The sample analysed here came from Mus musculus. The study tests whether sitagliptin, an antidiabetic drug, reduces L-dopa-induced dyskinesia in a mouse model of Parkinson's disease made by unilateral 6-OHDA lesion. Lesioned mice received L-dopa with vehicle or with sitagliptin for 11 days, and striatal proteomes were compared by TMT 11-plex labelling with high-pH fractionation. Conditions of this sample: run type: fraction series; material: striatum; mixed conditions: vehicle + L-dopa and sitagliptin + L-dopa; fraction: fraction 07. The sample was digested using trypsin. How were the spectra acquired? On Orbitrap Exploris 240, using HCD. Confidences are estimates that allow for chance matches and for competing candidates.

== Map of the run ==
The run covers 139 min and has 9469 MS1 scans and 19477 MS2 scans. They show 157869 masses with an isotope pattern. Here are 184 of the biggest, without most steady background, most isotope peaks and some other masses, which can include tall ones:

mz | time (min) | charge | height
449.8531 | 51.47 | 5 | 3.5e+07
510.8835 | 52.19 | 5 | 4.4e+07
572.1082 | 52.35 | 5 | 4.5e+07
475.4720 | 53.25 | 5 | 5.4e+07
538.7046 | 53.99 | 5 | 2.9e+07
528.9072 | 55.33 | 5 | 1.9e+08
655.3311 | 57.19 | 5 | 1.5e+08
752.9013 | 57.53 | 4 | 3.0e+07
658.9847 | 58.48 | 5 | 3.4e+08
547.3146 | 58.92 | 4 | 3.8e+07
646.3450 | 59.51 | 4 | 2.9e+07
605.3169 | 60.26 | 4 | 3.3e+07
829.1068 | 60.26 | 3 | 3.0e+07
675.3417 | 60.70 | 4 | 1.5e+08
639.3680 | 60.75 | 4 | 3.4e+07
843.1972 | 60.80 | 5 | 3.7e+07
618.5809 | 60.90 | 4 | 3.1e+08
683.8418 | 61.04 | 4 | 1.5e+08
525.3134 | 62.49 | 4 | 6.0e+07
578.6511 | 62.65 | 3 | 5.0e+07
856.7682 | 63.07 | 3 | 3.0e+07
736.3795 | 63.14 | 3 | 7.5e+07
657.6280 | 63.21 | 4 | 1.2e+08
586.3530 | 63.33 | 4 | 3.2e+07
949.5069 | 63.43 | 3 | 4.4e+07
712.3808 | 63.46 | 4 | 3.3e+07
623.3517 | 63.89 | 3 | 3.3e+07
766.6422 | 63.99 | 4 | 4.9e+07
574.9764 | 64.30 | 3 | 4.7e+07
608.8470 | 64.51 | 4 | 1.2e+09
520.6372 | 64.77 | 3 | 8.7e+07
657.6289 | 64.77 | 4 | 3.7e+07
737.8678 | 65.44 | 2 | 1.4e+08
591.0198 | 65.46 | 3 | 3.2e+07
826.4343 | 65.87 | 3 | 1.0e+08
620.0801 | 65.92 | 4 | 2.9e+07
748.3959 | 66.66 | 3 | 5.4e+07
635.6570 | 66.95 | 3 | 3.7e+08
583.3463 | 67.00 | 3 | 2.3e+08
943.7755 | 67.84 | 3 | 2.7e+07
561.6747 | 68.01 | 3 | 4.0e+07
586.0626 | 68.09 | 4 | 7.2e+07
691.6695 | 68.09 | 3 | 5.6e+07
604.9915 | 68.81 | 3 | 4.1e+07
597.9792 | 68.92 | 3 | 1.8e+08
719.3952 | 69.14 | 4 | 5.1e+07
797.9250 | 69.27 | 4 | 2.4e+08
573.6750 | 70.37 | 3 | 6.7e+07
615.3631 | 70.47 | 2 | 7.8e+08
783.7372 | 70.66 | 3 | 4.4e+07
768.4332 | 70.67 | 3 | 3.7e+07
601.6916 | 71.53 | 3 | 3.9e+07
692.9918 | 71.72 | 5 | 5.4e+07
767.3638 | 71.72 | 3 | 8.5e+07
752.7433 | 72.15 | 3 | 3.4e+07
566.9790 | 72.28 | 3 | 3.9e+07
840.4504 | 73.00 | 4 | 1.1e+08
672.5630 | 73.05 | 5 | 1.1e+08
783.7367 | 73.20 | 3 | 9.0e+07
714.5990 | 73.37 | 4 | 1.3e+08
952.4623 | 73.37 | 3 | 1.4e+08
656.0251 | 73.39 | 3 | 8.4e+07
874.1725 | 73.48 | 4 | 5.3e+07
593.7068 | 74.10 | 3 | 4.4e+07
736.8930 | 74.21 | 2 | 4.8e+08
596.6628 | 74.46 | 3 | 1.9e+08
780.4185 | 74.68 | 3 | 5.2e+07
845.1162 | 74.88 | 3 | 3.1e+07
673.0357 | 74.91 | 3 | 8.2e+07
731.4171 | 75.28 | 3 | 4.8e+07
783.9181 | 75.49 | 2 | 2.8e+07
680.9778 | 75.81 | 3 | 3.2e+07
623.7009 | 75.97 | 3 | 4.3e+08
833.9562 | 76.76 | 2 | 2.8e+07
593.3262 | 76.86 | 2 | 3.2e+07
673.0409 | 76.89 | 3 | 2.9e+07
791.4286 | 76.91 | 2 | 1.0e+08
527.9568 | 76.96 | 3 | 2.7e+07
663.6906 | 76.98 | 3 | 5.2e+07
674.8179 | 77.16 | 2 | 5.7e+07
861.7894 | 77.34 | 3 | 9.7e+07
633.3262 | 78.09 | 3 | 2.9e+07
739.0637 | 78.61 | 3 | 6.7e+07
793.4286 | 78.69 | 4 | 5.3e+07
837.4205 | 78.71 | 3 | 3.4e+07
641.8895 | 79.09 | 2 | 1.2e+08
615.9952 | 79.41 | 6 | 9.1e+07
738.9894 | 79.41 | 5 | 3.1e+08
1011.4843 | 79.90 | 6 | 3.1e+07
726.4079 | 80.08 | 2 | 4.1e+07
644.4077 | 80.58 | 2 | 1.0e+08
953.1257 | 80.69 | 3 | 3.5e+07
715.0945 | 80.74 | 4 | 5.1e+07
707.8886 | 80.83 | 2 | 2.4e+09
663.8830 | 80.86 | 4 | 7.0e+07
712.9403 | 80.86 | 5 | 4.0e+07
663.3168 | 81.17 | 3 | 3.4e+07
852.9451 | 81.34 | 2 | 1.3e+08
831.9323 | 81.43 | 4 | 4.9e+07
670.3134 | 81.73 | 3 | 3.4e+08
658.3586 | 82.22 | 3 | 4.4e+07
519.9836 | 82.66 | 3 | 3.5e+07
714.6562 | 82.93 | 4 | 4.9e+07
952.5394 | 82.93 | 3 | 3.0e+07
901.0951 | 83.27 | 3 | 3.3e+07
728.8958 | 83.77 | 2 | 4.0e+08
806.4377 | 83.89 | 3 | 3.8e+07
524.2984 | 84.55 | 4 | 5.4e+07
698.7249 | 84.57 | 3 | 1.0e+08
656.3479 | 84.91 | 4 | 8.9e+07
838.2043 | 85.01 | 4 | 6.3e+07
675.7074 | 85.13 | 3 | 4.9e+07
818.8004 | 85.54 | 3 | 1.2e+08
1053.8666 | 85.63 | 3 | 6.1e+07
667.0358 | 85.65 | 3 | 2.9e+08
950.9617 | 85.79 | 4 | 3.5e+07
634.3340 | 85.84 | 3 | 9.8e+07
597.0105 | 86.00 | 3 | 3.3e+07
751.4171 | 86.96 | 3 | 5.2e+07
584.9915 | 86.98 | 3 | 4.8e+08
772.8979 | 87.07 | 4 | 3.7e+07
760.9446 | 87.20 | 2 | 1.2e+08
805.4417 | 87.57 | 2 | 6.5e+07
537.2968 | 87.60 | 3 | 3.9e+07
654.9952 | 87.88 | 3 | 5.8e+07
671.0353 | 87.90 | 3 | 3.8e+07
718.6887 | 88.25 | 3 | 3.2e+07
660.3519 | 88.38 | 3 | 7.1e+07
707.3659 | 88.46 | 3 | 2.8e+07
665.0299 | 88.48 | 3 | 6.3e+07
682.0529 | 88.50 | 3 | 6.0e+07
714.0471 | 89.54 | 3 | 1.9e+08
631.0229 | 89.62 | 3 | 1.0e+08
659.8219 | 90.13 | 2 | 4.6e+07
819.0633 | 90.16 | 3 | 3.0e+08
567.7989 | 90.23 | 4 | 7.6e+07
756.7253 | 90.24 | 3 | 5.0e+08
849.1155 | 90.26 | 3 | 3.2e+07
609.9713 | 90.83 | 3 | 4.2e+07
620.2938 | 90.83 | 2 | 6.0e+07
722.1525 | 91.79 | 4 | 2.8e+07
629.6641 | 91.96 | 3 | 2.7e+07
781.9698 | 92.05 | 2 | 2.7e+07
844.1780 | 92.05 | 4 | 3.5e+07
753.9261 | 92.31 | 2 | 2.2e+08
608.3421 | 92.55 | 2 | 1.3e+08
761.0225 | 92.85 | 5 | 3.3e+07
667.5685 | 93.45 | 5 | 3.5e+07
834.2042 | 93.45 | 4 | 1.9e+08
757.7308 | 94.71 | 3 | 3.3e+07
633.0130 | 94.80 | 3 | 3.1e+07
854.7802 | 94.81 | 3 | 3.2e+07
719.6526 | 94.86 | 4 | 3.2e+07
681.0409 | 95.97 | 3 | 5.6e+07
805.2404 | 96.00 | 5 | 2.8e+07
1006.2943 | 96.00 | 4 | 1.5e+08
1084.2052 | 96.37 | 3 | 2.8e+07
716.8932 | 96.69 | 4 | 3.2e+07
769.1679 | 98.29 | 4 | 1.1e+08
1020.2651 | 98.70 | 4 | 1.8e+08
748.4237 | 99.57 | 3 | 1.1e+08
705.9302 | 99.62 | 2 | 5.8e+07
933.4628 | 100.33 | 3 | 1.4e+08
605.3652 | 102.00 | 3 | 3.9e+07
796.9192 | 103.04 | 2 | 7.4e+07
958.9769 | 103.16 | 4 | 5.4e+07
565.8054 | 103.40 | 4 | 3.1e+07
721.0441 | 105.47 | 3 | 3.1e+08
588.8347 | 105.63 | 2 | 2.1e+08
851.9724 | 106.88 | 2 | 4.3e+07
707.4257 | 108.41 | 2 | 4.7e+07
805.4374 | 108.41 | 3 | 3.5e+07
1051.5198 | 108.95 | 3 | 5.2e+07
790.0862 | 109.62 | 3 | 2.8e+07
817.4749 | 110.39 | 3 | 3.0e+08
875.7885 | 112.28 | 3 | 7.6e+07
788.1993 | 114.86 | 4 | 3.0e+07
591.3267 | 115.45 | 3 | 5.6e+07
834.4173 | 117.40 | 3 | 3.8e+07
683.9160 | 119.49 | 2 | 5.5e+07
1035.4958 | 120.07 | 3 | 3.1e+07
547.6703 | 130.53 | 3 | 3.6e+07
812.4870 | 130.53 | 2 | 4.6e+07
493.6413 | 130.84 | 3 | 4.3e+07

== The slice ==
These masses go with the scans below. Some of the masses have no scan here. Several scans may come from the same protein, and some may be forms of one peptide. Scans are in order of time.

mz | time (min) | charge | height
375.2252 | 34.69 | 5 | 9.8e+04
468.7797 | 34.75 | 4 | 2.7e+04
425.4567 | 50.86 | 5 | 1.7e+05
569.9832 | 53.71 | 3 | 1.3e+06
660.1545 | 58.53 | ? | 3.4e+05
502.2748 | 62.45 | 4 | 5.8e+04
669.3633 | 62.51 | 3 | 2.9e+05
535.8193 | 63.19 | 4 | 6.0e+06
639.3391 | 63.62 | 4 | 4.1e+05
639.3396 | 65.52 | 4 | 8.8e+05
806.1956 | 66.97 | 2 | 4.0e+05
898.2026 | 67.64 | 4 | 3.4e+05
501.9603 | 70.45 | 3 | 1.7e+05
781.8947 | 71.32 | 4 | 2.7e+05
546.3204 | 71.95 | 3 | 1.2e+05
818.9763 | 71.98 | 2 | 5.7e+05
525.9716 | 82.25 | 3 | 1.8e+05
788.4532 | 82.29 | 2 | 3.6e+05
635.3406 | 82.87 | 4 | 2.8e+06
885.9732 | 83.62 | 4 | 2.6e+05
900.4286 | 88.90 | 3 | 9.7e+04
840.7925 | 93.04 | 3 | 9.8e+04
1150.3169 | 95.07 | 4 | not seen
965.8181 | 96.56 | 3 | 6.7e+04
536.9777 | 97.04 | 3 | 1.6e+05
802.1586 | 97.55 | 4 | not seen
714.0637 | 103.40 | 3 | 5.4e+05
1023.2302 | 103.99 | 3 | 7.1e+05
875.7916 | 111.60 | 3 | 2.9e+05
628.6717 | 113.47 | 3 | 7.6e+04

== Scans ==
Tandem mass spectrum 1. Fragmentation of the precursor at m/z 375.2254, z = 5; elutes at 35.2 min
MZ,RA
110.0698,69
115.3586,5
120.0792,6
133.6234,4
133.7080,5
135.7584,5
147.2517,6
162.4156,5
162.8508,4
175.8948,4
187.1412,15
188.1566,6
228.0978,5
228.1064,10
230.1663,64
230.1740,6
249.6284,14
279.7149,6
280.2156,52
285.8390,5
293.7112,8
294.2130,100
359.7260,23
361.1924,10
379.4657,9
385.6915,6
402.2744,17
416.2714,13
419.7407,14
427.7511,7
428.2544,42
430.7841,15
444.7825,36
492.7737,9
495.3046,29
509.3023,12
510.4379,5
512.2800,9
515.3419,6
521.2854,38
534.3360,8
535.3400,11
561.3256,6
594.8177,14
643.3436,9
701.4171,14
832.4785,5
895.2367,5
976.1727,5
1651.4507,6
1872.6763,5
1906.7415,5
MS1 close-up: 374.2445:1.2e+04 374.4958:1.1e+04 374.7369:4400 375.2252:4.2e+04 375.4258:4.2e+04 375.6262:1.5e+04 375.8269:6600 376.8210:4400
Peptide candidates:
1. [TMT6plex]-K[TMT6plex]PFGEHWRK[TMT6plex], 0.99
Fragment ions: 359.7260 y3++, 428.2544 y4++, 285.8390 y4+++, 492.7737 y5++, 521.2854 y6++, 594.8177 y7++, 643.3436 y8++, 294.2130 b1++, 416.2714 b3++, 444.7825 b4++, 509.3023 b5++, 515.3419 y2-NH3+, 701.4171 y3-NH3+, 419.7407 y4-NH3++, 512.2800 y6-H2O++, 110.0698 H immonium, 120.0792 F immonium, 230.1663 whole tag

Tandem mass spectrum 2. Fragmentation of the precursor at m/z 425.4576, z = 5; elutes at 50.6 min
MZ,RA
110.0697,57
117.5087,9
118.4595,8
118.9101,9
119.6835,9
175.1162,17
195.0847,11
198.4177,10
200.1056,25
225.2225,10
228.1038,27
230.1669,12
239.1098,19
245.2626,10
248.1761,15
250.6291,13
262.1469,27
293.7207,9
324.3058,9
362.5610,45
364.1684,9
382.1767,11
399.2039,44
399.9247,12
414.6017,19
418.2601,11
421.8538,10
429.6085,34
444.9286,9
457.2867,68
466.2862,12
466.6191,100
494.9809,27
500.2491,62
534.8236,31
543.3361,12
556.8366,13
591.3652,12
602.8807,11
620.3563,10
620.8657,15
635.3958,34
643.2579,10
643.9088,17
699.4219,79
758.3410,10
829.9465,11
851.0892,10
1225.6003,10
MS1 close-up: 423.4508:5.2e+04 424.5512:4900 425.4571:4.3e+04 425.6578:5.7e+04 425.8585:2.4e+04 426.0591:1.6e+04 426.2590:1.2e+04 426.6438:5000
Peptide candidates:
1. [TMT6plex]-K[TMT6plex]INRDIAQLLTHSR, 0.99
Fragment ions: 175.1162 y1+, 262.1469 y2+, 399.2039 y3+, 200.1056 y3++, 500.2491 y4+, 250.6291 y4++, 543.3361 b5++, 362.5610 b5+++, 635.3958 b7++, 699.4219 b8++, 466.6191 b8+++, 382.1767 y3-NH3+, 534.8236 b5-NH3++, 591.3652 b6-NH3++, 421.8538 parent-H2O^5, 239.1098 int. TH, 110.0697 H immonium, 230.1669 whole tag

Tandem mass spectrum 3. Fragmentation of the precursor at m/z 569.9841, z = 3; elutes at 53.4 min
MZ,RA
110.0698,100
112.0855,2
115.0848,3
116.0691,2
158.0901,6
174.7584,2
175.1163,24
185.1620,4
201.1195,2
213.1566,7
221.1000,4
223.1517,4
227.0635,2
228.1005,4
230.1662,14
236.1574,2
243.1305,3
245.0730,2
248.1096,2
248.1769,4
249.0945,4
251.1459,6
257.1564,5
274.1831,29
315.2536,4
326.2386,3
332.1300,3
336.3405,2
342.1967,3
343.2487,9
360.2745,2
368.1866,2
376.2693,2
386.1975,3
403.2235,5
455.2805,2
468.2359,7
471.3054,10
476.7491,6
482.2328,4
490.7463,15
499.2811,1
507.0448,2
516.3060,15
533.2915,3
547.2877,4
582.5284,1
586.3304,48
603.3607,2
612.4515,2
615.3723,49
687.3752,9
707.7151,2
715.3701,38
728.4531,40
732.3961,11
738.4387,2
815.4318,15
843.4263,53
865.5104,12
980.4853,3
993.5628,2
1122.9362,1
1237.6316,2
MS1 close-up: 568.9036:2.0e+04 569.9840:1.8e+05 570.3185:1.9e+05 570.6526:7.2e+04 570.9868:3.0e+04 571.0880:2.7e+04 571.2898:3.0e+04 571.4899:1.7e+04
Peptide candidates:
1. [TMT6plex]-IQDEQHLVIEVR, 0.99
Fragment ions: 175.1163 y1+, 274.1831 y2+, 403.2235 y3+, 516.3060 y4+, 615.3723 y5+, 728.4531 y6+, 865.5104 y7+, 993.5628 y8+, 1237.6316 y10+, 343.2487 b1+, 471.3054 b2+, 586.3304 b3+, 715.3701 b4+, 843.4263 b5+, 980.4853 b6+, 490.7463 b6++, 547.2877 b7++, 158.0901 y1-NH3+, 257.1564 y2-NH3+, 386.1975 y3-NH3+, 499.2811 y4-NH3+, 482.2328 b6-NH3++, 315.2536 a1+, 687.3752 a4+, 815.4318 a5+, 185.1620 int. LV-CO, 213.1566 int. LV, 223.1517 int. HL-CO, 227.0635 int. DE-H2O, 243.1305 int. IE, 245.0730 int. DE, 251.1459 int. HL, 326.2386 int. LVI, 342.1967 int. VIE, 455.2805 int. LVIE, 110.0698 H immonium, 112.0855 R-NH3 immonium, 230.1662 whole tag

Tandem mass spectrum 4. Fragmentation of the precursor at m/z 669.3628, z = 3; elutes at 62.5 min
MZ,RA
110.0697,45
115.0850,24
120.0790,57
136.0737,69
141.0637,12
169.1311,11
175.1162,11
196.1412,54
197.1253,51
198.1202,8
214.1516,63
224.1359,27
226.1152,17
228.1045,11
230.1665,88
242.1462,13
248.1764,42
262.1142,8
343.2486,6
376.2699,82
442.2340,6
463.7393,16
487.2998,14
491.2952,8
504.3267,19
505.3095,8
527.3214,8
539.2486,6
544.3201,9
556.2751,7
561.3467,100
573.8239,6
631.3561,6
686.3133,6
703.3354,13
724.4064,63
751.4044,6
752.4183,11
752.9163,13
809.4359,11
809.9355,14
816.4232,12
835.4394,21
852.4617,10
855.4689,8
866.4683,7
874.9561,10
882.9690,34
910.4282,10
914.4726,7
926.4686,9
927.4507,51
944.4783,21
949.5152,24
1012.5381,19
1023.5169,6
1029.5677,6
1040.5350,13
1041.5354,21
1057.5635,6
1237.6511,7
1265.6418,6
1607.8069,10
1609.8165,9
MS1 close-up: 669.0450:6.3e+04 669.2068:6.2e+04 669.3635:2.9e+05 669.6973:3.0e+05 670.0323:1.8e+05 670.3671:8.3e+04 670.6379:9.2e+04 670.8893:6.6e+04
Peptide candidates:
1. QLFNGLRDLPQYGQK[TMT6plex], 0.99
Fragment ions: 376.2699 y1+, 504.3267 y2+, 561.3467 y3+, 724.4064 y4+, 852.4617 y5+, 949.5152 y6+, 752.4183 y11++, 809.4359 y12++, 882.9690 y13++, 242.1462 b2+, 944.4783 b8+, 1057.5635 b9+, 487.2998 y2-NH3+, 544.3201 y3-NH3+, 835.4394 y5-NH3+, 224.1359 b2-H2O+, 926.4686 b8-H2O+, 927.4507 b8-NH3+, 463.7393 b8-H2O++, 1040.5350 b9-NH3+, 1265.6418 b11-NH3+, 214.1516 a2+, 1029.5677 a9+, 198.1202 int. PQ-CO, 226.1152 int. PQ, 262.1142 int. FN, 442.2340 int. GLRD, 120.0790 F immonium, 136.0737 Y immonium, 230.1665 whole tag, 752.9163 y11++ M+1, 809.9355 y12++ M+1

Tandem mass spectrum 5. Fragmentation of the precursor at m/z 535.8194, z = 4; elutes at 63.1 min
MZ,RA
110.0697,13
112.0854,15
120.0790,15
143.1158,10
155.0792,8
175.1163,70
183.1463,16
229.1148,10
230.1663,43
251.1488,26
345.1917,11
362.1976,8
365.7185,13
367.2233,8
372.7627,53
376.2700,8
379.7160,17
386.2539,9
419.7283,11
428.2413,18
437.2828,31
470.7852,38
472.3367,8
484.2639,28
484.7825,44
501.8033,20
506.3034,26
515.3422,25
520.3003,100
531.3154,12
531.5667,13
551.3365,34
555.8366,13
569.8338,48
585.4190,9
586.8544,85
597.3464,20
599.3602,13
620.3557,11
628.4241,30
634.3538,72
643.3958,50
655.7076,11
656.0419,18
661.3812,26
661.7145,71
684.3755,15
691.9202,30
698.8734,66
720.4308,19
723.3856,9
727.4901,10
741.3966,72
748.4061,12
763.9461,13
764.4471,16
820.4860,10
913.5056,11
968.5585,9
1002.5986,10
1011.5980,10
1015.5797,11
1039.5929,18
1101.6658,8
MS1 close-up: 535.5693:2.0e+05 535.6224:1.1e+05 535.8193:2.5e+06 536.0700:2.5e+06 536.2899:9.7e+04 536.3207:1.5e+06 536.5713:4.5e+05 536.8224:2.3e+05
Peptide candidates:
1. [TMT6plex]-DRLSGPLAVEEVLK[TMT6plex]R, 0.99
Fragment ions: 175.1163 y1+, 372.7627 y4++, 437.2828 y5++, 1002.5986 y6+, 501.8033 y6++, 1101.6658 y7+, 551.3365 y7++, 586.8544 y8++, 643.3958 y9++, 691.9202 y10++, 720.4308 y11++, 763.9461 y12++, 820.4860 y13++, 599.3602 y14+++, 345.1917 b1+, 251.1488 b2++, 379.7160 b5++, 428.2413 b6++, 968.5585 b7+, 484.7825 b7++, 1039.5929 b8+, 520.3003 b8++, 569.8338 b9++, 634.3538 b10++, 698.8734 b11++, 748.4061 b12++, 515.3422 y2-NH3+, 628.4241 y3-NH3+, 727.4901 y4-NH3+, 484.2639 b2-NH3+, 597.3464 b3-NH3+, 684.3755 b4-NH3+, 741.3966 b5-NH3+, 419.7283 b6-NH3++, 1011.5980 a8+, 531.3154 parent-H2O++++, 531.5667 parent-NH3++++, 155.0792 int. GP, 229.1148 int. VE, 112.0854 R-NH3 immonium, 230.1663 whole tag, 764.4471 y12++ M+1

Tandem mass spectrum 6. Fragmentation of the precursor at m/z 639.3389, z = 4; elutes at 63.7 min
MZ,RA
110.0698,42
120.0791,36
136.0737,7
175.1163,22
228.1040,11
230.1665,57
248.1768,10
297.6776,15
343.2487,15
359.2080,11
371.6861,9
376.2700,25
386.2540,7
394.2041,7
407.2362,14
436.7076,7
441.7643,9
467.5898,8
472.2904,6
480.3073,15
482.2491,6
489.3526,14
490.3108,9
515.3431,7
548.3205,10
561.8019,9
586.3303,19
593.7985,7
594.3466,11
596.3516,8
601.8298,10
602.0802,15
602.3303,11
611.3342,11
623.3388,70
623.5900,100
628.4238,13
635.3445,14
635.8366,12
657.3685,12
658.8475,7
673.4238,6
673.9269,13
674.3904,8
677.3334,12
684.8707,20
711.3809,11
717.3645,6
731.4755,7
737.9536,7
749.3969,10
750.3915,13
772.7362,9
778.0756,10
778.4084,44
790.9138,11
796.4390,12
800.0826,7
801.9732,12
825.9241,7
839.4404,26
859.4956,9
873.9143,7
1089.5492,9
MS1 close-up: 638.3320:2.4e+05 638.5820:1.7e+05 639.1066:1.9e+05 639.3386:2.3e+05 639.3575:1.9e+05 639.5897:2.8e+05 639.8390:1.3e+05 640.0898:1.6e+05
Peptide candidates:
1. [TMT6plex]-ELNARPM[Oxidation]EVFMC[Carbamidomethyl]SVLK[TMT6plex]R, 0.99
Fragment ions: 175.1163 y1+, 635.3445 y8++, 749.3969 y10++, 359.2080 b1+, 472.2904 b2+, 586.3303 b3+, 657.3685 b4+, 407.2362 b5++, 593.7985 b8++, 515.3431 y2-NH3+, 628.4238 y3-NH3+, 796.4390 b5-NH3+, 623.3388 parent-CH4SO++++, 120.0791 F immonium, 230.1665 whole tag, 623.5900 parent-CH4SO++++ M+1

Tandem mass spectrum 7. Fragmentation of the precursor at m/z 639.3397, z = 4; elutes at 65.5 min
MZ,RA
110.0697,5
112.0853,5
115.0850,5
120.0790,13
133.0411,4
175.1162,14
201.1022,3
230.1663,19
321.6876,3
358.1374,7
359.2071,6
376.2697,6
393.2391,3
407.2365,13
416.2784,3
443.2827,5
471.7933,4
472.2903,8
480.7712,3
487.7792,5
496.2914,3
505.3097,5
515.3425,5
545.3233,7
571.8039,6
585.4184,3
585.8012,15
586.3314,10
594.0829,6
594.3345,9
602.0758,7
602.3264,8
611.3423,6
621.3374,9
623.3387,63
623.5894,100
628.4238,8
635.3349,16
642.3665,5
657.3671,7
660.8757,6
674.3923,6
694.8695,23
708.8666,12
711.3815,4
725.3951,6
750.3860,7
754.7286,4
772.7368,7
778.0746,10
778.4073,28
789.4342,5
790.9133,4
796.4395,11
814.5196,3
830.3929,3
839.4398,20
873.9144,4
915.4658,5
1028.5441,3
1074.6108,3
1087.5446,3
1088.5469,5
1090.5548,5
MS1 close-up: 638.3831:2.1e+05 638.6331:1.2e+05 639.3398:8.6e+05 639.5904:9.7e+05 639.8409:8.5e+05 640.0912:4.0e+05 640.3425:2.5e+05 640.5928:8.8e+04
Same precursor as scan 6, but 2 min later. A modification may sit on another residue here, which would move the fragments between the two sites. Recurring here: that scan's b1+, b2+, b3+, b4+, b5++ and y1+.
Peptide candidates:
1. [TMT6plex]-ELNARPMEVFM[Oxidation]C[Carbamidomethyl]SVLK[TMT6plex]R, 0.99
Fragment ions: 175.1162 y1+, 416.2784 y5++, 496.2914 y6++, 359.2071 b1+, 472.2903 b2+, 586.3314 b3+, 657.3671 b4+, 407.2365 b5++, 585.8012 b8++, 635.3349 b9++, 708.8666 b10++, 515.3425 y2-NH3+, 628.4238 y3-NH3+, 814.5196 y5-NH3+, 487.7792 y6-NH3++, 1074.6108 y7-CH4SO+, 796.4395 b5-NH3+, 623.3387 parent-CH4SO++++, 358.1374 int. PME, 112.0853 R-NH3 immonium, 120.0790 F immonium, 133.0411 C(cam) immonium, 230.1663 whole tag, 623.5894 parent-CH4SO++++ M+1

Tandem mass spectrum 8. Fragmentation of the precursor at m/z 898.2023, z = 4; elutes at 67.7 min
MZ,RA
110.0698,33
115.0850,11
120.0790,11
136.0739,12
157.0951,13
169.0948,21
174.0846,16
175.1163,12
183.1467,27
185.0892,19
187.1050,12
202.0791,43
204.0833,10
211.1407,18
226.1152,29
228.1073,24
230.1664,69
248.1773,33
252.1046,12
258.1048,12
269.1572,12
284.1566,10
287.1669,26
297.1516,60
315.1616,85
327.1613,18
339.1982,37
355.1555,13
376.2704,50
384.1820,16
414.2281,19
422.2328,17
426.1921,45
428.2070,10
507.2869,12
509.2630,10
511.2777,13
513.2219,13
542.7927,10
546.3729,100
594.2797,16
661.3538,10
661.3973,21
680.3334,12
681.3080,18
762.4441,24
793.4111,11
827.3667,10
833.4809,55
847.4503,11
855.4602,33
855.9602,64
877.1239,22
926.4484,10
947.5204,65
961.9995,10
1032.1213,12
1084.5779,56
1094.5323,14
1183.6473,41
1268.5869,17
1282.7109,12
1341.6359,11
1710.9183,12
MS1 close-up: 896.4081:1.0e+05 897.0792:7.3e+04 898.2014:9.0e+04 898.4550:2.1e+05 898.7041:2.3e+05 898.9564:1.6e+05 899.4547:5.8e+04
Peptide candidates:
1. NSLVSPAQEPAPLQTAM[Oxidation]EPQTTVVHNATDGIK[TMT6plex], 0.85
Fragment ions: 376.2704 y1+, 546.3729 y3+, 661.3973 y4+, 762.4441 y5+, 833.4809 y6+, 947.5204 y7+, 1084.5779 y8+, 542.7927 y8++, 1183.6473 y9+, 1282.7109 y10+, 855.4602 y14++, 202.0791 b2+, 315.1616 b3+, 414.2281 b4+, 926.4484 b9+, 1094.5323 b11+, 297.1516 b3-H2O+, 174.0846 a2+, 287.1669 a3+, 157.0951 int. SP-CO, 169.0948 int. PA, 183.1467 int. PL-CO, 185.0892 int. SP, 187.1050 int. VS, 211.1407 int. PL, 226.1152 int. PQ, 252.1046 int. HN, 258.1048 int. QE, 284.1566 int. VSP, 327.1613 int. PQT, 339.1982 int. PLQ, 355.1555 int. QEP, 384.1820 int. SPAQ, 426.1921 int. PAQE, 428.2070 int. PQTT, 507.2869 int. PAPLQ, 511.2777 int. PLQTA, 594.2797 int. PAQEPA, 110.0698 H immonium, 230.1664 whole tag, 855.9602 y14++ M+1

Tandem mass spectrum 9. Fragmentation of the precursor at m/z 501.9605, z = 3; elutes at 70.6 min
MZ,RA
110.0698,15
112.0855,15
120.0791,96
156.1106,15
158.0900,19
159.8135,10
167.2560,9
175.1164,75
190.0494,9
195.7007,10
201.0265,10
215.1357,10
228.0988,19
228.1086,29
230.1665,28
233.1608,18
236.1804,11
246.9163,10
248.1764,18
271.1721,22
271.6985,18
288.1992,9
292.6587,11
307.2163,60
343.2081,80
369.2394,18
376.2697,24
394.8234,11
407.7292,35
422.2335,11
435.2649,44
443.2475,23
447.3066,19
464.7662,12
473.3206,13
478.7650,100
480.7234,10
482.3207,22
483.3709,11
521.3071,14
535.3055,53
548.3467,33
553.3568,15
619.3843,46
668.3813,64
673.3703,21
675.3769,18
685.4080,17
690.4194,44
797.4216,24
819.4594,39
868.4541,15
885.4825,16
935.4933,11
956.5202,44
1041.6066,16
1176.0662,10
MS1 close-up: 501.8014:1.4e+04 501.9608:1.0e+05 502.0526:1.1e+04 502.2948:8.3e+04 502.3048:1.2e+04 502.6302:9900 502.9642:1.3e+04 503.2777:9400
Peptide candidates:
1. [TMT6plex]-RLADEAALFLR, 0.99
Fragment ions: 175.1164 y1+, 288.1992 y2+, 435.2649 y3+, 548.3467 y4+, 619.3843 y5+, 690.4194 y6+, 819.4594 y7+, 685.4080 b4+, 343.2081 b4++, 407.7292 b5++, 885.4825 b6+, 443.2475 b6++, 956.5202 b7+, 478.7650 b7++, 535.3055 b8++, 158.0900 y1-NH3+, 271.1721 y2-NH3+, 482.3207 b2-NH3+, 553.3568 b3-NH3+, 668.3813 b4-NH3+, 797.4216 b5-NH3+, 868.4541 b6-NH3+, 112.0855 R-NH3 immonium, 120.0791 F immonium, 230.1665 whole tag

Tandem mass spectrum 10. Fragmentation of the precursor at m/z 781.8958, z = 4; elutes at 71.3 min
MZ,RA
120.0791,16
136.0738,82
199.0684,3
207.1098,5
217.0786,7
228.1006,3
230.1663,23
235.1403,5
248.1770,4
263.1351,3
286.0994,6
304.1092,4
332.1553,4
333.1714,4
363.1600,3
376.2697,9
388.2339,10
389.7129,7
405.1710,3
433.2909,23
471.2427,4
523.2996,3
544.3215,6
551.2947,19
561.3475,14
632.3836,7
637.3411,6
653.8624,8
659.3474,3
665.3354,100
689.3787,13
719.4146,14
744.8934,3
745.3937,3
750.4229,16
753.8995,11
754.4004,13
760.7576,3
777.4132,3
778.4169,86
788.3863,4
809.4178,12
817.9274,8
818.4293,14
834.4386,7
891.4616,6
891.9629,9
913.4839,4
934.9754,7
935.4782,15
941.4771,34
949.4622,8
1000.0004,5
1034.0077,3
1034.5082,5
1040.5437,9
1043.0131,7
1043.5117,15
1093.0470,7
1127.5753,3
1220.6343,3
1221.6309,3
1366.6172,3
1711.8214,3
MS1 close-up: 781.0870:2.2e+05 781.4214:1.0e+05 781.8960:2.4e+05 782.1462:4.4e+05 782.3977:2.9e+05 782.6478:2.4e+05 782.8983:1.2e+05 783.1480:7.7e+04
Peptide candidates:
1. [TMT6plex]-SAYNIYVSESFQEAK[TMT6plex]DDSAQGK[TMT6plex], 0.99
Fragment ions: 376.2697 y1+, 433.2909 y2+, 561.3475 y3+, 632.3836 y4+, 719.4146 y5+, 834.4386 y6+, 949.4622 y7+, 653.8624 y8++, 689.3787 y9++, 753.8995 y10++, 817.9274 y11++, 891.4616 y12++, 934.9754 y13++, 1043.0131 y15++, 388.2339 b2+, 551.2947 b3+, 665.3354 b4+, 778.4169 b5+, 941.4771 b6+, 1040.5437 b7+, 1127.5753 b8+, 544.3215 y3-NH3+, 744.8934 y10-H2O++, 745.3937 y10-NH3++, 809.4178 y11-NH3++, 1034.0077 y15-H2O++, 1034.5082 y15-NH3++, 523.2996 a3+, 637.3411 a4+, 750.4229 a5+, 913.4839 a6+, 199.0684 int. SE-H2O, 217.0786 int. SE, 235.1403 int. YV-CO, 263.1351 int. YV, 286.0994 int. SES-H2O, 304.1092 int. SES, 363.1600 int. SFQ, 405.1710 int. FQE, 659.3474 int. AK[TMT6plex]DD, 120.0791 F immonium, 136.0738 Y immonium, 230.1663 whole tag, 754.4004 y10++ M+1, 818.4293 y11++ M+1, 891.9629 y12++ M+1, 935.4782 y13++ M+1, 1043.5117 y15++ M+1

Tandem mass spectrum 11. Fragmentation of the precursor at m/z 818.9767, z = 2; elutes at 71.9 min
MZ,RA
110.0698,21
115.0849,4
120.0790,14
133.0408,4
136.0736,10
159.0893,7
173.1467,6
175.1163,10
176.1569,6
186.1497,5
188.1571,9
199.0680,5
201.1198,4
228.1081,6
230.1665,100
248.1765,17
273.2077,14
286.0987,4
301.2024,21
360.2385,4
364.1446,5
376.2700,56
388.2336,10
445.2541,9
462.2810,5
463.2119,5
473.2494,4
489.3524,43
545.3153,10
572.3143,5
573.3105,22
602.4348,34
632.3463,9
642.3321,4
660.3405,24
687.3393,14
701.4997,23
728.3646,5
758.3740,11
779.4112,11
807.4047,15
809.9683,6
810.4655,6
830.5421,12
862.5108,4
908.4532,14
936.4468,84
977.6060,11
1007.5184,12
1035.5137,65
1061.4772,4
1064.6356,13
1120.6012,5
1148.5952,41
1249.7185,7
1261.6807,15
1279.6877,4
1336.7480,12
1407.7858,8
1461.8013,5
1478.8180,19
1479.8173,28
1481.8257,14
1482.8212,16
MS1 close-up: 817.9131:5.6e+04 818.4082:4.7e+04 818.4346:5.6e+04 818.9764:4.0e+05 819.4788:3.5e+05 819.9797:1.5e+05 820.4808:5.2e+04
Peptide candidates:
1. [TMT6plex]-ASGQSFEVILK[TMT6plex], 0.99
Fragment ions: 376.2700 y1+, 489.3524 y2+, 602.4348 y3+, 701.4997 y4+, 830.5421 y5+, 977.6060 y6+, 1064.6356 y7+, 1249.7185 y9+, 1336.7480 y10+, 301.2024 b1+, 388.2336 b2+, 445.2541 b3+, 573.3105 b4+, 660.3405 b5+, 807.4047 b6+, 936.4468 b7+, 1035.5137 b8+, 1148.5952 b9+, 1261.6807 b10+, 642.3321 b5-H2O+, 273.2077 a1+, 360.2385 a2+, 545.3153 a4+, 632.3463 a5+, 779.4112 a6+, 908.4532 a7+, 1007.5184 a8+, 1120.6012 a9+, 809.9683 parent-H2O++, 810.4655 parent-NH3++, 364.1446 int. SFE, 463.2119 int. SFEV, 120.0790 F immonium, 230.1665 whole tag

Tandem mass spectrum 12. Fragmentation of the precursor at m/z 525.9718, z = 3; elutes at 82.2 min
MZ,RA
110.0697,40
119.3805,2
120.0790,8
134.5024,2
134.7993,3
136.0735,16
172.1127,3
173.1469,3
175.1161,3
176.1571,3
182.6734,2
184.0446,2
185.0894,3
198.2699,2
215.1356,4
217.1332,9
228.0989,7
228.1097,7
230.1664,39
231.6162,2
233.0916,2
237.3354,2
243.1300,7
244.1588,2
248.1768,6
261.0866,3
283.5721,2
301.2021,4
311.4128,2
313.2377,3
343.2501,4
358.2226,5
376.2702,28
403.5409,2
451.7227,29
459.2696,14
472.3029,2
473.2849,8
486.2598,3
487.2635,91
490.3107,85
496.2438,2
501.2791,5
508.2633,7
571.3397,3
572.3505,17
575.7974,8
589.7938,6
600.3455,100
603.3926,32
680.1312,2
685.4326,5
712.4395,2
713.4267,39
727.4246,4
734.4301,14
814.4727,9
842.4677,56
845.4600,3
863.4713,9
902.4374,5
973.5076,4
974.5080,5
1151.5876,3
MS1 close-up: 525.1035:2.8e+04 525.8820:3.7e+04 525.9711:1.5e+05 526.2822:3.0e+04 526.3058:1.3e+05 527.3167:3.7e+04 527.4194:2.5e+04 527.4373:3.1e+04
Peptide candidates:
1. [TMT6plex]-AGEIIEMINK[TMT6plex], 0.99
Fragment ions: 376.2702 y1+, 490.3107 y2+, 603.3926 y3+, 734.4301 y4+, 863.4713 y5+, 301.2021 b1+, 358.2226 b2+, 487.2635 b3+, 600.3455 b4+, 713.4267 b5+, 842.4677 b6+, 973.5076 b7+, 472.3029 y2-H2O+, 473.2849 y2-NH3+, 845.4600 y5-H2O+, 459.2696 a3+, 572.3505 a4+, 685.4326 a5+, 814.4727 a6+, 215.1356 int. EI-CO, 233.0916 int. EM-CO, 243.1300 int. EI, 261.0866 int. EM, 230.1664 whole tag, 974.5080 b7+ M+1

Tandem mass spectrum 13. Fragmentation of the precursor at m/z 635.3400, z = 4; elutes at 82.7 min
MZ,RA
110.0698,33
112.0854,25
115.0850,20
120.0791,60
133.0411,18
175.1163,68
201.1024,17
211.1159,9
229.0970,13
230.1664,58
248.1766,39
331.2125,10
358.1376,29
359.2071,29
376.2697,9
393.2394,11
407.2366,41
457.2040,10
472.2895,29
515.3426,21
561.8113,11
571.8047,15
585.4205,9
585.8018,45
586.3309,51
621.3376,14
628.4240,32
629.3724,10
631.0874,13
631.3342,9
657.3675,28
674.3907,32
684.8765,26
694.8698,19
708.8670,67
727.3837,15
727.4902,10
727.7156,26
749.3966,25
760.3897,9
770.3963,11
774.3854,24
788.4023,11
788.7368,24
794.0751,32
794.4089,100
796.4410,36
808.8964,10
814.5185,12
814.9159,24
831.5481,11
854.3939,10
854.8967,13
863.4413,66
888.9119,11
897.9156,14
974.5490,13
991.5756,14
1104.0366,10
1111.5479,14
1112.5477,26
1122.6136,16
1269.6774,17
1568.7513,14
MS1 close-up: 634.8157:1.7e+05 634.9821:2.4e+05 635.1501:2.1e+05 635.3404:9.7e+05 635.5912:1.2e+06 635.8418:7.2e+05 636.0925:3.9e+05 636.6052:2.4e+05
Compared with scan 6, the neutral mass is about 16.00 Da lighter. Shared peaks include scan 6's b1+, b2+, b3+, b4+, b5++, y1+ and y10++. Shifted by that mass, divided by the ion's charge: that scan's b8++ to 585.8018.
Peptide candidates:
1. [TMT6plex]-ELNARPMEVFMC[Carbamidomethyl]SVLK[TMT6plex]R, 0.99
Fragment ions: 175.1163 y1+, 831.5481 y5+, 991.5756 y6+, 1122.6136 y7+, 561.8113 y7++, 684.8765 y9++, 749.3966 y10++, 814.9159 y11++, 863.4413 y12++, 727.3837 y16+++, 359.2071 b1+, 472.2895 b2+, 586.3309 b3+, 657.3675 b4+, 407.2366 b5++, 585.8018 b8++, 708.8670 b10++, 774.3854 b11++, 854.3939 b12++, 897.9156 b13++, 515.3426 y2-NH3+, 628.4240 y3-NH3+, 727.4902 y4-NH3+, 814.5185 y5-NH3+, 974.5490 y6-NH3+, 796.4410 b5-NH3+, 888.9119 b13-H2O++, 331.2125 a1+, 629.3724 a4+, 631.0874 parent-NH3++++, 1269.6774 parent++, 201.1024 int. PM-CO, 229.0970 int. PM, 358.1376 int. PME, 457.2040 int. PMEV, 112.0854 R-NH3 immonium, 120.0791 F immonium, 133.0411 C(cam) immonium, 230.1664 whole tag, 631.3342 parent-NH3++++ M+1, 727.7156 y16+++ M+1, 854.8967 b12++ M+1

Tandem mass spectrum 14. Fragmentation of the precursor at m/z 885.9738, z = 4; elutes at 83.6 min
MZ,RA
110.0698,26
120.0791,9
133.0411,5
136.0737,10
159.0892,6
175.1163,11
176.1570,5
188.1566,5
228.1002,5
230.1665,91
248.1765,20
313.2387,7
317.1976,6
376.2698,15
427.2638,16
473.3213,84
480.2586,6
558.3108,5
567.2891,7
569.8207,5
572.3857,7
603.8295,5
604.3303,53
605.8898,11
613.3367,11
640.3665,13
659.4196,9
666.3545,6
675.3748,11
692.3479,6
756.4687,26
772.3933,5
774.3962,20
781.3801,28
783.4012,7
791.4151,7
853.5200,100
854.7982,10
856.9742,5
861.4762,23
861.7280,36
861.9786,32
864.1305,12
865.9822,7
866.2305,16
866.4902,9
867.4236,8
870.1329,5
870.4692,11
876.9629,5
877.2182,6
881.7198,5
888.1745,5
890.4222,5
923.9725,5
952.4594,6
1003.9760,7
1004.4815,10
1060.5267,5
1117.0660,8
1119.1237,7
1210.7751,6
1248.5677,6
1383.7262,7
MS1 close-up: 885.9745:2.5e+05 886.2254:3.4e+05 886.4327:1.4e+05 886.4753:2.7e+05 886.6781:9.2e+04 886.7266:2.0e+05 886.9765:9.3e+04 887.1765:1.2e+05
Peptide candidates: unassigned

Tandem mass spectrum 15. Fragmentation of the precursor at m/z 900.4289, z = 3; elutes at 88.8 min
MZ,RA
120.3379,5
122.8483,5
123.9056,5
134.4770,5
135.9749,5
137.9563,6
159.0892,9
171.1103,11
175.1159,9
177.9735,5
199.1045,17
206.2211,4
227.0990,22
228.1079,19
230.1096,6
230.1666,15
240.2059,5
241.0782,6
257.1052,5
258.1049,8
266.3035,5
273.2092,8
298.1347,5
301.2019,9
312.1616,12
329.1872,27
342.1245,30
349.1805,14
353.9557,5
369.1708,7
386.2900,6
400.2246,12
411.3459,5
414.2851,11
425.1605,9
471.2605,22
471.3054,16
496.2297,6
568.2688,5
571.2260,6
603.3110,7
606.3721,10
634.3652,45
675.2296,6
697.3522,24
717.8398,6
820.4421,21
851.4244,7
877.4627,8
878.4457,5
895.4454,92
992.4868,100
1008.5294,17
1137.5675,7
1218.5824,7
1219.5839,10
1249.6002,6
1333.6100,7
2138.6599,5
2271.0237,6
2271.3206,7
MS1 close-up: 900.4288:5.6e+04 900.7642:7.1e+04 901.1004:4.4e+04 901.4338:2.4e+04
Peptide candidates:
1. [TMT6plex]-ALGYWGDPEDTQELPTPEAAPGR, 0.99
Fragment ions: 175.1159 y1+, 329.1872 y3+, 400.2246 y4+, 471.2605 y5+, 697.3522 y7+, 349.1805 y7++, 895.4454 y9+, 1008.5294 y10+, 1137.5675 y11+, 301.2019 b1+, 414.2851 b2+, 471.3054 b3+, 634.3652 b4+, 820.4421 b5+, 877.4627 b6+, 992.4868 b7+, 1218.5824 b9+, 1333.6100 b10+, 312.1616 y3-NH3+, 273.2092 a1+, 386.2900 a2+, 606.3721 a4+, 171.1103 int. LG, 199.1045 int. PT, 227.0990 int. PE, 230.1096 int. TQ, 258.1049 int. QE, 298.1347 int. PEA, 342.1245 int. DPE, 369.1708 int. PEAA, 496.2297 int. PTPEA, 571.2260 int. PEDTQ, 159.0892 W immonium, 230.1666 whole tag, 1219.5839 b9+ M+1

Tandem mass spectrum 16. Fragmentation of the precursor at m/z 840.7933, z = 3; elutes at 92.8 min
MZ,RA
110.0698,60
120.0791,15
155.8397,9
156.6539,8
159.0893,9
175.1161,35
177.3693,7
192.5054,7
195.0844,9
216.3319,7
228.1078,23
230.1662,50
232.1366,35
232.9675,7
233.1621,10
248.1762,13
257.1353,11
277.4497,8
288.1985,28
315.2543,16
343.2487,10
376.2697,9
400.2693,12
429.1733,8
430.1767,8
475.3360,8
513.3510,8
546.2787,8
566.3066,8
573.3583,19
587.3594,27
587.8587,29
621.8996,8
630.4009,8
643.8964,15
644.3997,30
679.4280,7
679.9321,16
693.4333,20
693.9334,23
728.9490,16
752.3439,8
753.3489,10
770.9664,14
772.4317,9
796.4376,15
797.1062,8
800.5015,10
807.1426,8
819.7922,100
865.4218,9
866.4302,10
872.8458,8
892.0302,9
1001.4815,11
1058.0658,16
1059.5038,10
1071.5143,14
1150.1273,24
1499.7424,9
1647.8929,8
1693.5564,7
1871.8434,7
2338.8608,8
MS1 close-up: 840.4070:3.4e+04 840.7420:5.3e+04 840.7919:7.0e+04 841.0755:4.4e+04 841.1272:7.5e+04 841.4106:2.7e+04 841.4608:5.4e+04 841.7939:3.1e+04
Peptide candidates:
1. [TMT6plex]-IGISK[TMT6plex]SELVAM[Oxidation]LEEEELR, 0.99
Fragment ions: 175.1161 y1+, 288.1985 y2+, 546.2787 y4+, 343.2487 b1+, 400.2693 b2+, 513.3510 b3+, 587.3594 b7++, 643.8964 b8++, 693.4333 b9++, 728.9490 b10++, 1071.5143 y9-CH4SO+, 1499.7424 y13-CH4SO+, 315.2543 a1+, 230.1662 whole tag, 587.8587 b7++ M+1, 693.9334 b9++ M+1

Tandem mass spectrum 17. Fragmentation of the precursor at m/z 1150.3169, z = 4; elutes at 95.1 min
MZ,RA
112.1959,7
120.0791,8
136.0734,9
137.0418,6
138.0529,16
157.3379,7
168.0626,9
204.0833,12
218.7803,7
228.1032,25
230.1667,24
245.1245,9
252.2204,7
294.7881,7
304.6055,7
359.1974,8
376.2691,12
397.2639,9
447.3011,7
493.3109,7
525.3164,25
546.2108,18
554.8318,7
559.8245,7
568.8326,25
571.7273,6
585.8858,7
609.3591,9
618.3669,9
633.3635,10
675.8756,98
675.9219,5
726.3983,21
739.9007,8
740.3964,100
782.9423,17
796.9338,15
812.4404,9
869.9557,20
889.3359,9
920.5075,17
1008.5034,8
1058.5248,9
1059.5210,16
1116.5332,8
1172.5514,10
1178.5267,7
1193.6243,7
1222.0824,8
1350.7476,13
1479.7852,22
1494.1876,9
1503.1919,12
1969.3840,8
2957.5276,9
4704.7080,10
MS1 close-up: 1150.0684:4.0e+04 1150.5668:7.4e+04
Peptide candidates:
1. [TMT6plex]-K[TMT6plex]SFVESVDEIPFADDVEDTYDDK[TMT6plex]TEDSSLQEK[TMT6plex] via the M+1 peak, 0.90
Fragment ions: 376.2691 y1+, 633.3635 y3+, 920.5075 y6+, 1008.5034 y13++, 1116.5332 y15++, 1503.1919 y22++, 525.3164 b5++, 568.8326 b6++, 618.3669 b7++, 1350.7476 b8+, 675.8756 b8++, 1479.7852 b9+, 740.3964 b9++, 796.9338 b10++, 1172.5514 y16-NH3++, 1222.0824 y17-NH3++, 1494.1876 y22-H2O++, 559.8245 b6-H2O++, 609.3591 b7-H2O++, 245.1245 int. PF, 546.2108 int. PFADD, 120.0791 F immonium, 136.0734 Y immonium, 230.1667 whole tag

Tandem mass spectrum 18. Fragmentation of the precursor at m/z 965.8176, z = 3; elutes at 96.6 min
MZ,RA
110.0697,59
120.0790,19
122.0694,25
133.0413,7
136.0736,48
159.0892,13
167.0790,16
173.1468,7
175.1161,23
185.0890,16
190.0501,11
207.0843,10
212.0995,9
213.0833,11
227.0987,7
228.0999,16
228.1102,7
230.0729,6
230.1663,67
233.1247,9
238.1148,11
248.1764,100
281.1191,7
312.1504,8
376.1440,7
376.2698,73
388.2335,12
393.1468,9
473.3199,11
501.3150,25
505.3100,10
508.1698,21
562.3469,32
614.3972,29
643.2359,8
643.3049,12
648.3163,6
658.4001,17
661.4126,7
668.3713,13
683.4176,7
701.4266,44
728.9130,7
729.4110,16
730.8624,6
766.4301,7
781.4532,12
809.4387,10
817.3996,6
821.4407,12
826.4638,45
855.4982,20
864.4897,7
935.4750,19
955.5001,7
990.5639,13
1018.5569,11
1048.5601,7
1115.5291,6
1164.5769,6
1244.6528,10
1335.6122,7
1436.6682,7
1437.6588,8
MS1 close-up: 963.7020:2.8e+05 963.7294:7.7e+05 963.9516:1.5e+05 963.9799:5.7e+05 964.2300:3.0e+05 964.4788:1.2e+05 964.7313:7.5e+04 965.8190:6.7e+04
Peptide candidates:
1. [TMT6plex]-GTILSPGYPEPYDNNLNC[Carbamidomethyl]VWK[TMT6plex], 0.99
Fragment ions: 376.2698 y1+, 562.3469 y2+, 661.4126 y3+, 821.4407 y4+, 935.4750 y5+, 1048.5601 y6+, 388.2335 b2+, 501.3150 b3+, 614.3972 b4+, 701.4266 b5+, 855.4982 b7+, 1018.5569 b8+, 1244.6528 b10+, 683.4176 b5-H2O+, 473.3199 a3+, 990.5639 a8+, 376.1440 int. PYD, 133.0413 C(cam) immonium, 136.0736 Y immonium, 159.0892 W immonium, 230.1663 whole tag

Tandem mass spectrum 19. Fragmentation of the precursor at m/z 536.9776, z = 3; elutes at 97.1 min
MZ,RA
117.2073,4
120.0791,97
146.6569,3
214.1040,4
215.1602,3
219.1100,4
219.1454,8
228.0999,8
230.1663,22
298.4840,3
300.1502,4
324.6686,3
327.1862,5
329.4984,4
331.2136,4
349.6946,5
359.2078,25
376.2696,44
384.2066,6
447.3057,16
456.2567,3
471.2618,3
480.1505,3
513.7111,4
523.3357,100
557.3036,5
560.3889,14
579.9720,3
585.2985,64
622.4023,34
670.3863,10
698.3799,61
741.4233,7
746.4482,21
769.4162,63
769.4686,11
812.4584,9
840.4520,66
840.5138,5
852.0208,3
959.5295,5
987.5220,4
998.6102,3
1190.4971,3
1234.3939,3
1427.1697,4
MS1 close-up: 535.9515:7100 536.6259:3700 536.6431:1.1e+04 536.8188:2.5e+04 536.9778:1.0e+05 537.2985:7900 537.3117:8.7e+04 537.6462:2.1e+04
Peptide candidates:
1. [TMT6plex]-EPELAAFVFK[TMT6plex], 0.99
Fragment ions: 376.2696 y1+, 523.3357 y2+, 622.4023 y3+, 769.4686 y4+, 359.2078 b1+, 456.2567 b2+, 585.2985 b3+, 698.3799 b4+, 769.4162 b5+, 840.4520 b6+, 987.5220 b7+, 331.2136 a1+, 557.3036 a3+, 670.3863 a4+, 741.4233 a5+, 812.4584 a6+, 959.5295 a7+, 219.1100 int. AF, 120.0791 F immonium, 230.1663 whole tag

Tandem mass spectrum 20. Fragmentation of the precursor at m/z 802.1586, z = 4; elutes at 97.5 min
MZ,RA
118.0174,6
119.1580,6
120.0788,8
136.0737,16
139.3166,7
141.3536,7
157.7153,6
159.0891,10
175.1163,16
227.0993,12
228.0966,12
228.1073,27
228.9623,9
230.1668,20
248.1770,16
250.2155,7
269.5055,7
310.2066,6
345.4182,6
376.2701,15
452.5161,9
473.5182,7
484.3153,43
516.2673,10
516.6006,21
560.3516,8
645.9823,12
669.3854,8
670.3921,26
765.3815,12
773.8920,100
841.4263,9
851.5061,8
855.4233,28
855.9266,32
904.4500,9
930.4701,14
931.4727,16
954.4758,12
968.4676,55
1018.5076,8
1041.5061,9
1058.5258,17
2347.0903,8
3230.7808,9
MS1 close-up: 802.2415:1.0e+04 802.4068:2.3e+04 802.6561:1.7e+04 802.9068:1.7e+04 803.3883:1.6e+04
Peptide candidates:
1. [TMT6plex]-RK[TMT6plex]DNEC[Carbamidomethyl]LGDYPEVLQEMWPVLR, 0.90
Fragment ions: 175.1163 y1+, 484.3153 y4+, 670.3921 y5+, 930.4701 y7+, 1058.5258 y8+, 773.8920 b9++, 516.2673 b9+++, 855.4233 b10++, 968.4676 b12++, 645.9823 b12+++, 1041.5061 y8-NH3+, 765.3815 b9-NH3++, 227.0993 int. PE, 310.2066 int. PVL, 136.0737 Y immonium, 159.0891 W immonium, 230.1668 whole tag, 855.9266 b10++ M+1, 931.4727 y7+ M+1

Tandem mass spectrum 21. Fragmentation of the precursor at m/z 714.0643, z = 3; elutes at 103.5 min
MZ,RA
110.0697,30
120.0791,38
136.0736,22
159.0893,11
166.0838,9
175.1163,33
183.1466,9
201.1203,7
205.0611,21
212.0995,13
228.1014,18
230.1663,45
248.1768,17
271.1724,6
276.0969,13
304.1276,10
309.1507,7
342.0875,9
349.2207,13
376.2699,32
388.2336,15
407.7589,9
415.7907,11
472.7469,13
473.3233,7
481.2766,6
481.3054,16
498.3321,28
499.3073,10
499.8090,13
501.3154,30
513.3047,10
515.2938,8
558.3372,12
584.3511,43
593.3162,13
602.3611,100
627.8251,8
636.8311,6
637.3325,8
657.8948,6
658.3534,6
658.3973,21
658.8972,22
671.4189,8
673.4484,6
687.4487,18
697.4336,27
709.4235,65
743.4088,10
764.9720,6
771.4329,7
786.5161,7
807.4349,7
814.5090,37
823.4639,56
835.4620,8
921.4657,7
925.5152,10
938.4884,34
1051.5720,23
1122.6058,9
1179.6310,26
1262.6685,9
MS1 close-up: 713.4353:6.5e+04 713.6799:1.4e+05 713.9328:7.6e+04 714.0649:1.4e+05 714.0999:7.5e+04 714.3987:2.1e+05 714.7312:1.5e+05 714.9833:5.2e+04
Peptide candidates:
1. [TMT6plex]-SALTLVM[Oxidation]GALDNPNPILR, 0.99
Fragment ions: 175.1163 y1+, 498.3321 y4+, 709.4235 y6+, 823.4639 y7+, 938.4884 y8+, 1051.5720 y9+, 1122.6058 y10+, 1179.6310 y11+, 388.2336 b2+, 501.3154 b3+, 602.3611 b4+, 814.5090 b6+, 271.1724 y2-NH3+, 481.3054 y4-NH3+, 921.4657 y8-NH3+, 1262.6685 y12-CH4SO+, 584.3511 b4-H2O+, 697.4336 b5-H2O+, 473.3233 a3+, 786.5161 a6+, 205.0611 int. M[Oxidation]G, 212.0995 int. NP, 276.0969 int. M[Oxidation]GA, 304.1276 int. VM[Oxidation]G, 309.1507 int. PNP, 230.1663 whole tag

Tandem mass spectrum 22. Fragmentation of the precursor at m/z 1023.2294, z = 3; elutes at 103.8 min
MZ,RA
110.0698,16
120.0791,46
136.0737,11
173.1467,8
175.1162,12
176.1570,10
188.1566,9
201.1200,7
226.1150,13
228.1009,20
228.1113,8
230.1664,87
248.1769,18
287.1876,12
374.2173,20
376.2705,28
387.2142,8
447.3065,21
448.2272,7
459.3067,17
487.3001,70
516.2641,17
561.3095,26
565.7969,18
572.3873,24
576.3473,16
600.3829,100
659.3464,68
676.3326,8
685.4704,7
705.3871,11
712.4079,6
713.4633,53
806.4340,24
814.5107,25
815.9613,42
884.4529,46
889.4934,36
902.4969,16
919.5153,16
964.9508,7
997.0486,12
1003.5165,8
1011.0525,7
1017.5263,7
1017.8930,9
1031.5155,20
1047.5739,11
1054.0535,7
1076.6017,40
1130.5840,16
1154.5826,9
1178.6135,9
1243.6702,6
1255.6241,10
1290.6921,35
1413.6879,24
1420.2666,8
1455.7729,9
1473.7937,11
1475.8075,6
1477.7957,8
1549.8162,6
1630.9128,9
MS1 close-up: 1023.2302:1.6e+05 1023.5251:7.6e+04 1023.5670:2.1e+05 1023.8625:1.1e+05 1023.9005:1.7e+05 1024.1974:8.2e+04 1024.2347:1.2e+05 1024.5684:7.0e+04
Peptide candidates:
1. [TMT6plex]-GSLIITFDVDFPK[TMT6plex]EQLTEEAK[TMT6plex], 0.99
Fragment ions: 376.2705 y1+, 447.3065 y2+, 576.3473 y3+, 705.3871 y4+, 806.4340 y5+, 919.5153 y6+, 1047.5739 y7+, 1630.9128 y10+, 815.9613 y10++, 889.4934 y11++, 1054.0535 y14++, 287.1876 b1+, 374.2173 b2+, 487.3001 b3+, 600.3829 b4+, 713.4633 b5+, 814.5107 b6+, 1076.6017 b8+, 1290.6921 b10+, 1011.0525 b14++, 902.4969 y6-NH3+, 459.3067 a3+, 572.3873 a4+, 685.4704 a5+, 201.1200 int. SL, 712.4079 int. PK[TMT6plex]EQ, 120.0791 F immonium, 230.1664 whole tag
Likely interfering peptide: [TMT6plex]-LNSDPQFVLAQNVGTTHDLLDIC[Carbamidomethyl]LR (3+), giving 175.1162 y1+, 448.2272 y3+, 561.3095 y4+, 659.3464 b4+, 676.3326 y5+, 884.4529 b6+, 1017.5263 y8+, 1031.5155 b7+, 1130.5840 b8+, 1154.5826 y9+, 1243.6702 b9+, 1255.6241 y10+, 1413.6879 y12+

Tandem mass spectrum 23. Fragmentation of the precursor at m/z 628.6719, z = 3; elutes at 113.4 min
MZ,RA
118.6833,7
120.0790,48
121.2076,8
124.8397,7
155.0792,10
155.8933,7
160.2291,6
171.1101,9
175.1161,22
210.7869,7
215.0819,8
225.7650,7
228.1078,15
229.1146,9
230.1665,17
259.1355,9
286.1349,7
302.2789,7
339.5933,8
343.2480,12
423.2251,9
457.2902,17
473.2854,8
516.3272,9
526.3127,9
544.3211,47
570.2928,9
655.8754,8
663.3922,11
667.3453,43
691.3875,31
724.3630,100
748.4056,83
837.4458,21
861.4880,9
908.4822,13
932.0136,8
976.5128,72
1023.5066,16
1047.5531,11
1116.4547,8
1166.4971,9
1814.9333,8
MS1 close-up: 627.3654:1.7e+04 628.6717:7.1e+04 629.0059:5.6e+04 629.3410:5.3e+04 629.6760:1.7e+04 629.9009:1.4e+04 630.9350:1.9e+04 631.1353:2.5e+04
Peptide candidates:
1. [TMT6plex]-LNSFGLDAIGPFFTR, 0.99
Fragment ions: 175.1161 y1+, 423.2251 y3+, 570.2928 y4+, 667.3453 y5+, 724.3630 y6+, 837.4458 y7+, 908.4822 y8+, 1023.5066 y9+, 343.2480 b1+, 457.2902 b2+, 544.3211 b3+, 691.3875 b4+, 748.4056 b5+, 861.4880 b6+, 976.5128 b7+, 1047.5531 b8+, 259.1355 y2-NH3+, 526.3127 b3-H2O+, 516.3272 a3+, 663.3922 a4+, 155.0792 int. GP, 171.1101 int. GL, 229.1146 int. LD, 286.1349 int. GLD, 120.0790 F immonium, 230.1665 whole tag

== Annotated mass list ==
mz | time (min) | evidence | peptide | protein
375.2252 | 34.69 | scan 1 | [TMT6plex]-K[TMT6plex]PFGEHWRK[TMT6plex] | Sdha
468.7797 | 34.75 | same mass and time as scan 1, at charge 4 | [TMT6plex]-K[TMT6plex]PFGEHWRK[TMT6plex] | Sdha
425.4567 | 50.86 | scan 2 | [TMT6plex]-K[TMT6plex]INRDIAQLLTHSR | Scai
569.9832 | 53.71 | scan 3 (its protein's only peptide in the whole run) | [TMT6plex]-IQDEQHLVIEVR | Usp32 (rests on one peptide)
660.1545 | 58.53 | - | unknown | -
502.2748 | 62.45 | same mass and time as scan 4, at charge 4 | QLFNGLRDLPQYGQK[TMT6plex] | Scai
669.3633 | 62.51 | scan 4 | QLFNGLRDLPQYGQK[TMT6plex] | Scai
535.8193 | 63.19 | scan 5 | [TMT6plex]-DRLSGPLAVEEVLK[TMT6plex]R | Mical3
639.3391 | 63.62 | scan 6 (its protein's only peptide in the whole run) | [TMT6plex]-ELNARPM[Oxidation]EVFMC[Carbamidomethyl]SVLK[TMT6plex]R | Sar1a (rests on one peptide)
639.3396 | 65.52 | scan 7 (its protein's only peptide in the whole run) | [TMT6plex]-ELNARPMEVFM[Oxidation]C[Carbamidomethyl]SVLK[TMT6plex]R | Sar1a (rests on one peptide)
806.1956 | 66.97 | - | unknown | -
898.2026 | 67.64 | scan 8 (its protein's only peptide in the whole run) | NSLVSPAQEPAPLQTAM[Oxidation]EPQTTVVHNATDGIK[TMT6plex] | Camk2g (rests on one peptide)
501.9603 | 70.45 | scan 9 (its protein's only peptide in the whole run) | [TMT6plex]-RLADEAALFLR | Sts (rests on one peptide)
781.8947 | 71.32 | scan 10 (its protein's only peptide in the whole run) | [TMT6plex]-SAYNIYVSESFQEAK[TMT6plex]DDSAQGK[TMT6plex] | Tfam (rests on one peptide)
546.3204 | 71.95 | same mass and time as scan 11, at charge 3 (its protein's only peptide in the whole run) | [TMT6plex]-ASGQSFEVILK[TMT6plex] | Stmn3 (rests on one peptide)
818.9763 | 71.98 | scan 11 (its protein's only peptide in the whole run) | [TMT6plex]-ASGQSFEVILK[TMT6plex] | Stmn3 (rests on one peptide)
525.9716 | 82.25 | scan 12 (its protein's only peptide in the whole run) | [TMT6plex]-AGEIIEMINK[TMT6plex] | Nme7 (rests on one peptide)
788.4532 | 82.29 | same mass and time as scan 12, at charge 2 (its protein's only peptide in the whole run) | [TMT6plex]-AGEIIEMINK[TMT6plex] | Nme7 (rests on one peptide)
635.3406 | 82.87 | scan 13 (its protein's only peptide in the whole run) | [TMT6plex]-ELNARPMEVFMC[Carbamidomethyl]SVLK[TMT6plex]R | Sar1a (rests on one peptide)
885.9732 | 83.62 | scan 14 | unknown | -
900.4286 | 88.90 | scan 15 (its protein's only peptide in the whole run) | [TMT6plex]-ALGYWGDPEDTQELPTPEAAPGR | Rnf149 (rests on one peptide)
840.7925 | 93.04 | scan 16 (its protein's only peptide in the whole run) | [TMT6plex]-IGISK[TMT6plex]SELVAM[Oxidation]LEEEELR | Arl1 (rests on one peptide)
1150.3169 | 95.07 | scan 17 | [TMT6plex]-K[TMT6plex]SFVESVDEIPFADDVEDTYDDK[TMT6plex]TEDSSLQEK[TMT6plex] via the M+1 peak | Mical3
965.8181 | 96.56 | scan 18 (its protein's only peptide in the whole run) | [TMT6plex]-GTILSPGYPEPYDNNLNC[Carbamidomethyl]VWK[TMT6plex] | Csmd3 (rests on one peptide)
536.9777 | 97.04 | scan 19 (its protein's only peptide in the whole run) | [TMT6plex]-EPELAAFVFK[TMT6plex] | Tiam1 (rests on one peptide)
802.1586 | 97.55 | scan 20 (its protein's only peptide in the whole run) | [TMT6plex]-RK[TMT6plex]DNEC[Carbamidomethyl]LGDYPEVLQEMWPVLR | Cx3cr1 (rests on one peptide)
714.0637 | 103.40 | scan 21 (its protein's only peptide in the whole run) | [TMT6plex]-SALTLVM[Oxidation]GALDNPNPILR | Heatr5b (rests on one peptide)
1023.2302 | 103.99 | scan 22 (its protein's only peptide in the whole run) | [TMT6plex]-GSLIITFDVDFPK[TMT6plex]EQLTEEAK[TMT6plex] | Dnajb11 (rests on one peptide)
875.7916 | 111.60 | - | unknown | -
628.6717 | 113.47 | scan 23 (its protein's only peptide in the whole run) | [TMT6plex]-LNSFGLDAIGPFFTR | Ttc3 (rests on one peptide)

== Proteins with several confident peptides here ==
- Scans 2 and 4: 2 peptides of Protein SCAI (Scai, Q8C8N2). These scans cover residues 71-85 and 509-522 of its 606 residues.
- Scans 5 and 17: 2 peptides of [F-actin]-monooxygenase MICAL3 (Mical3, Q8CJ19). These scans cover residues 1304-1318 and 1511-1542 of its 1993 residues.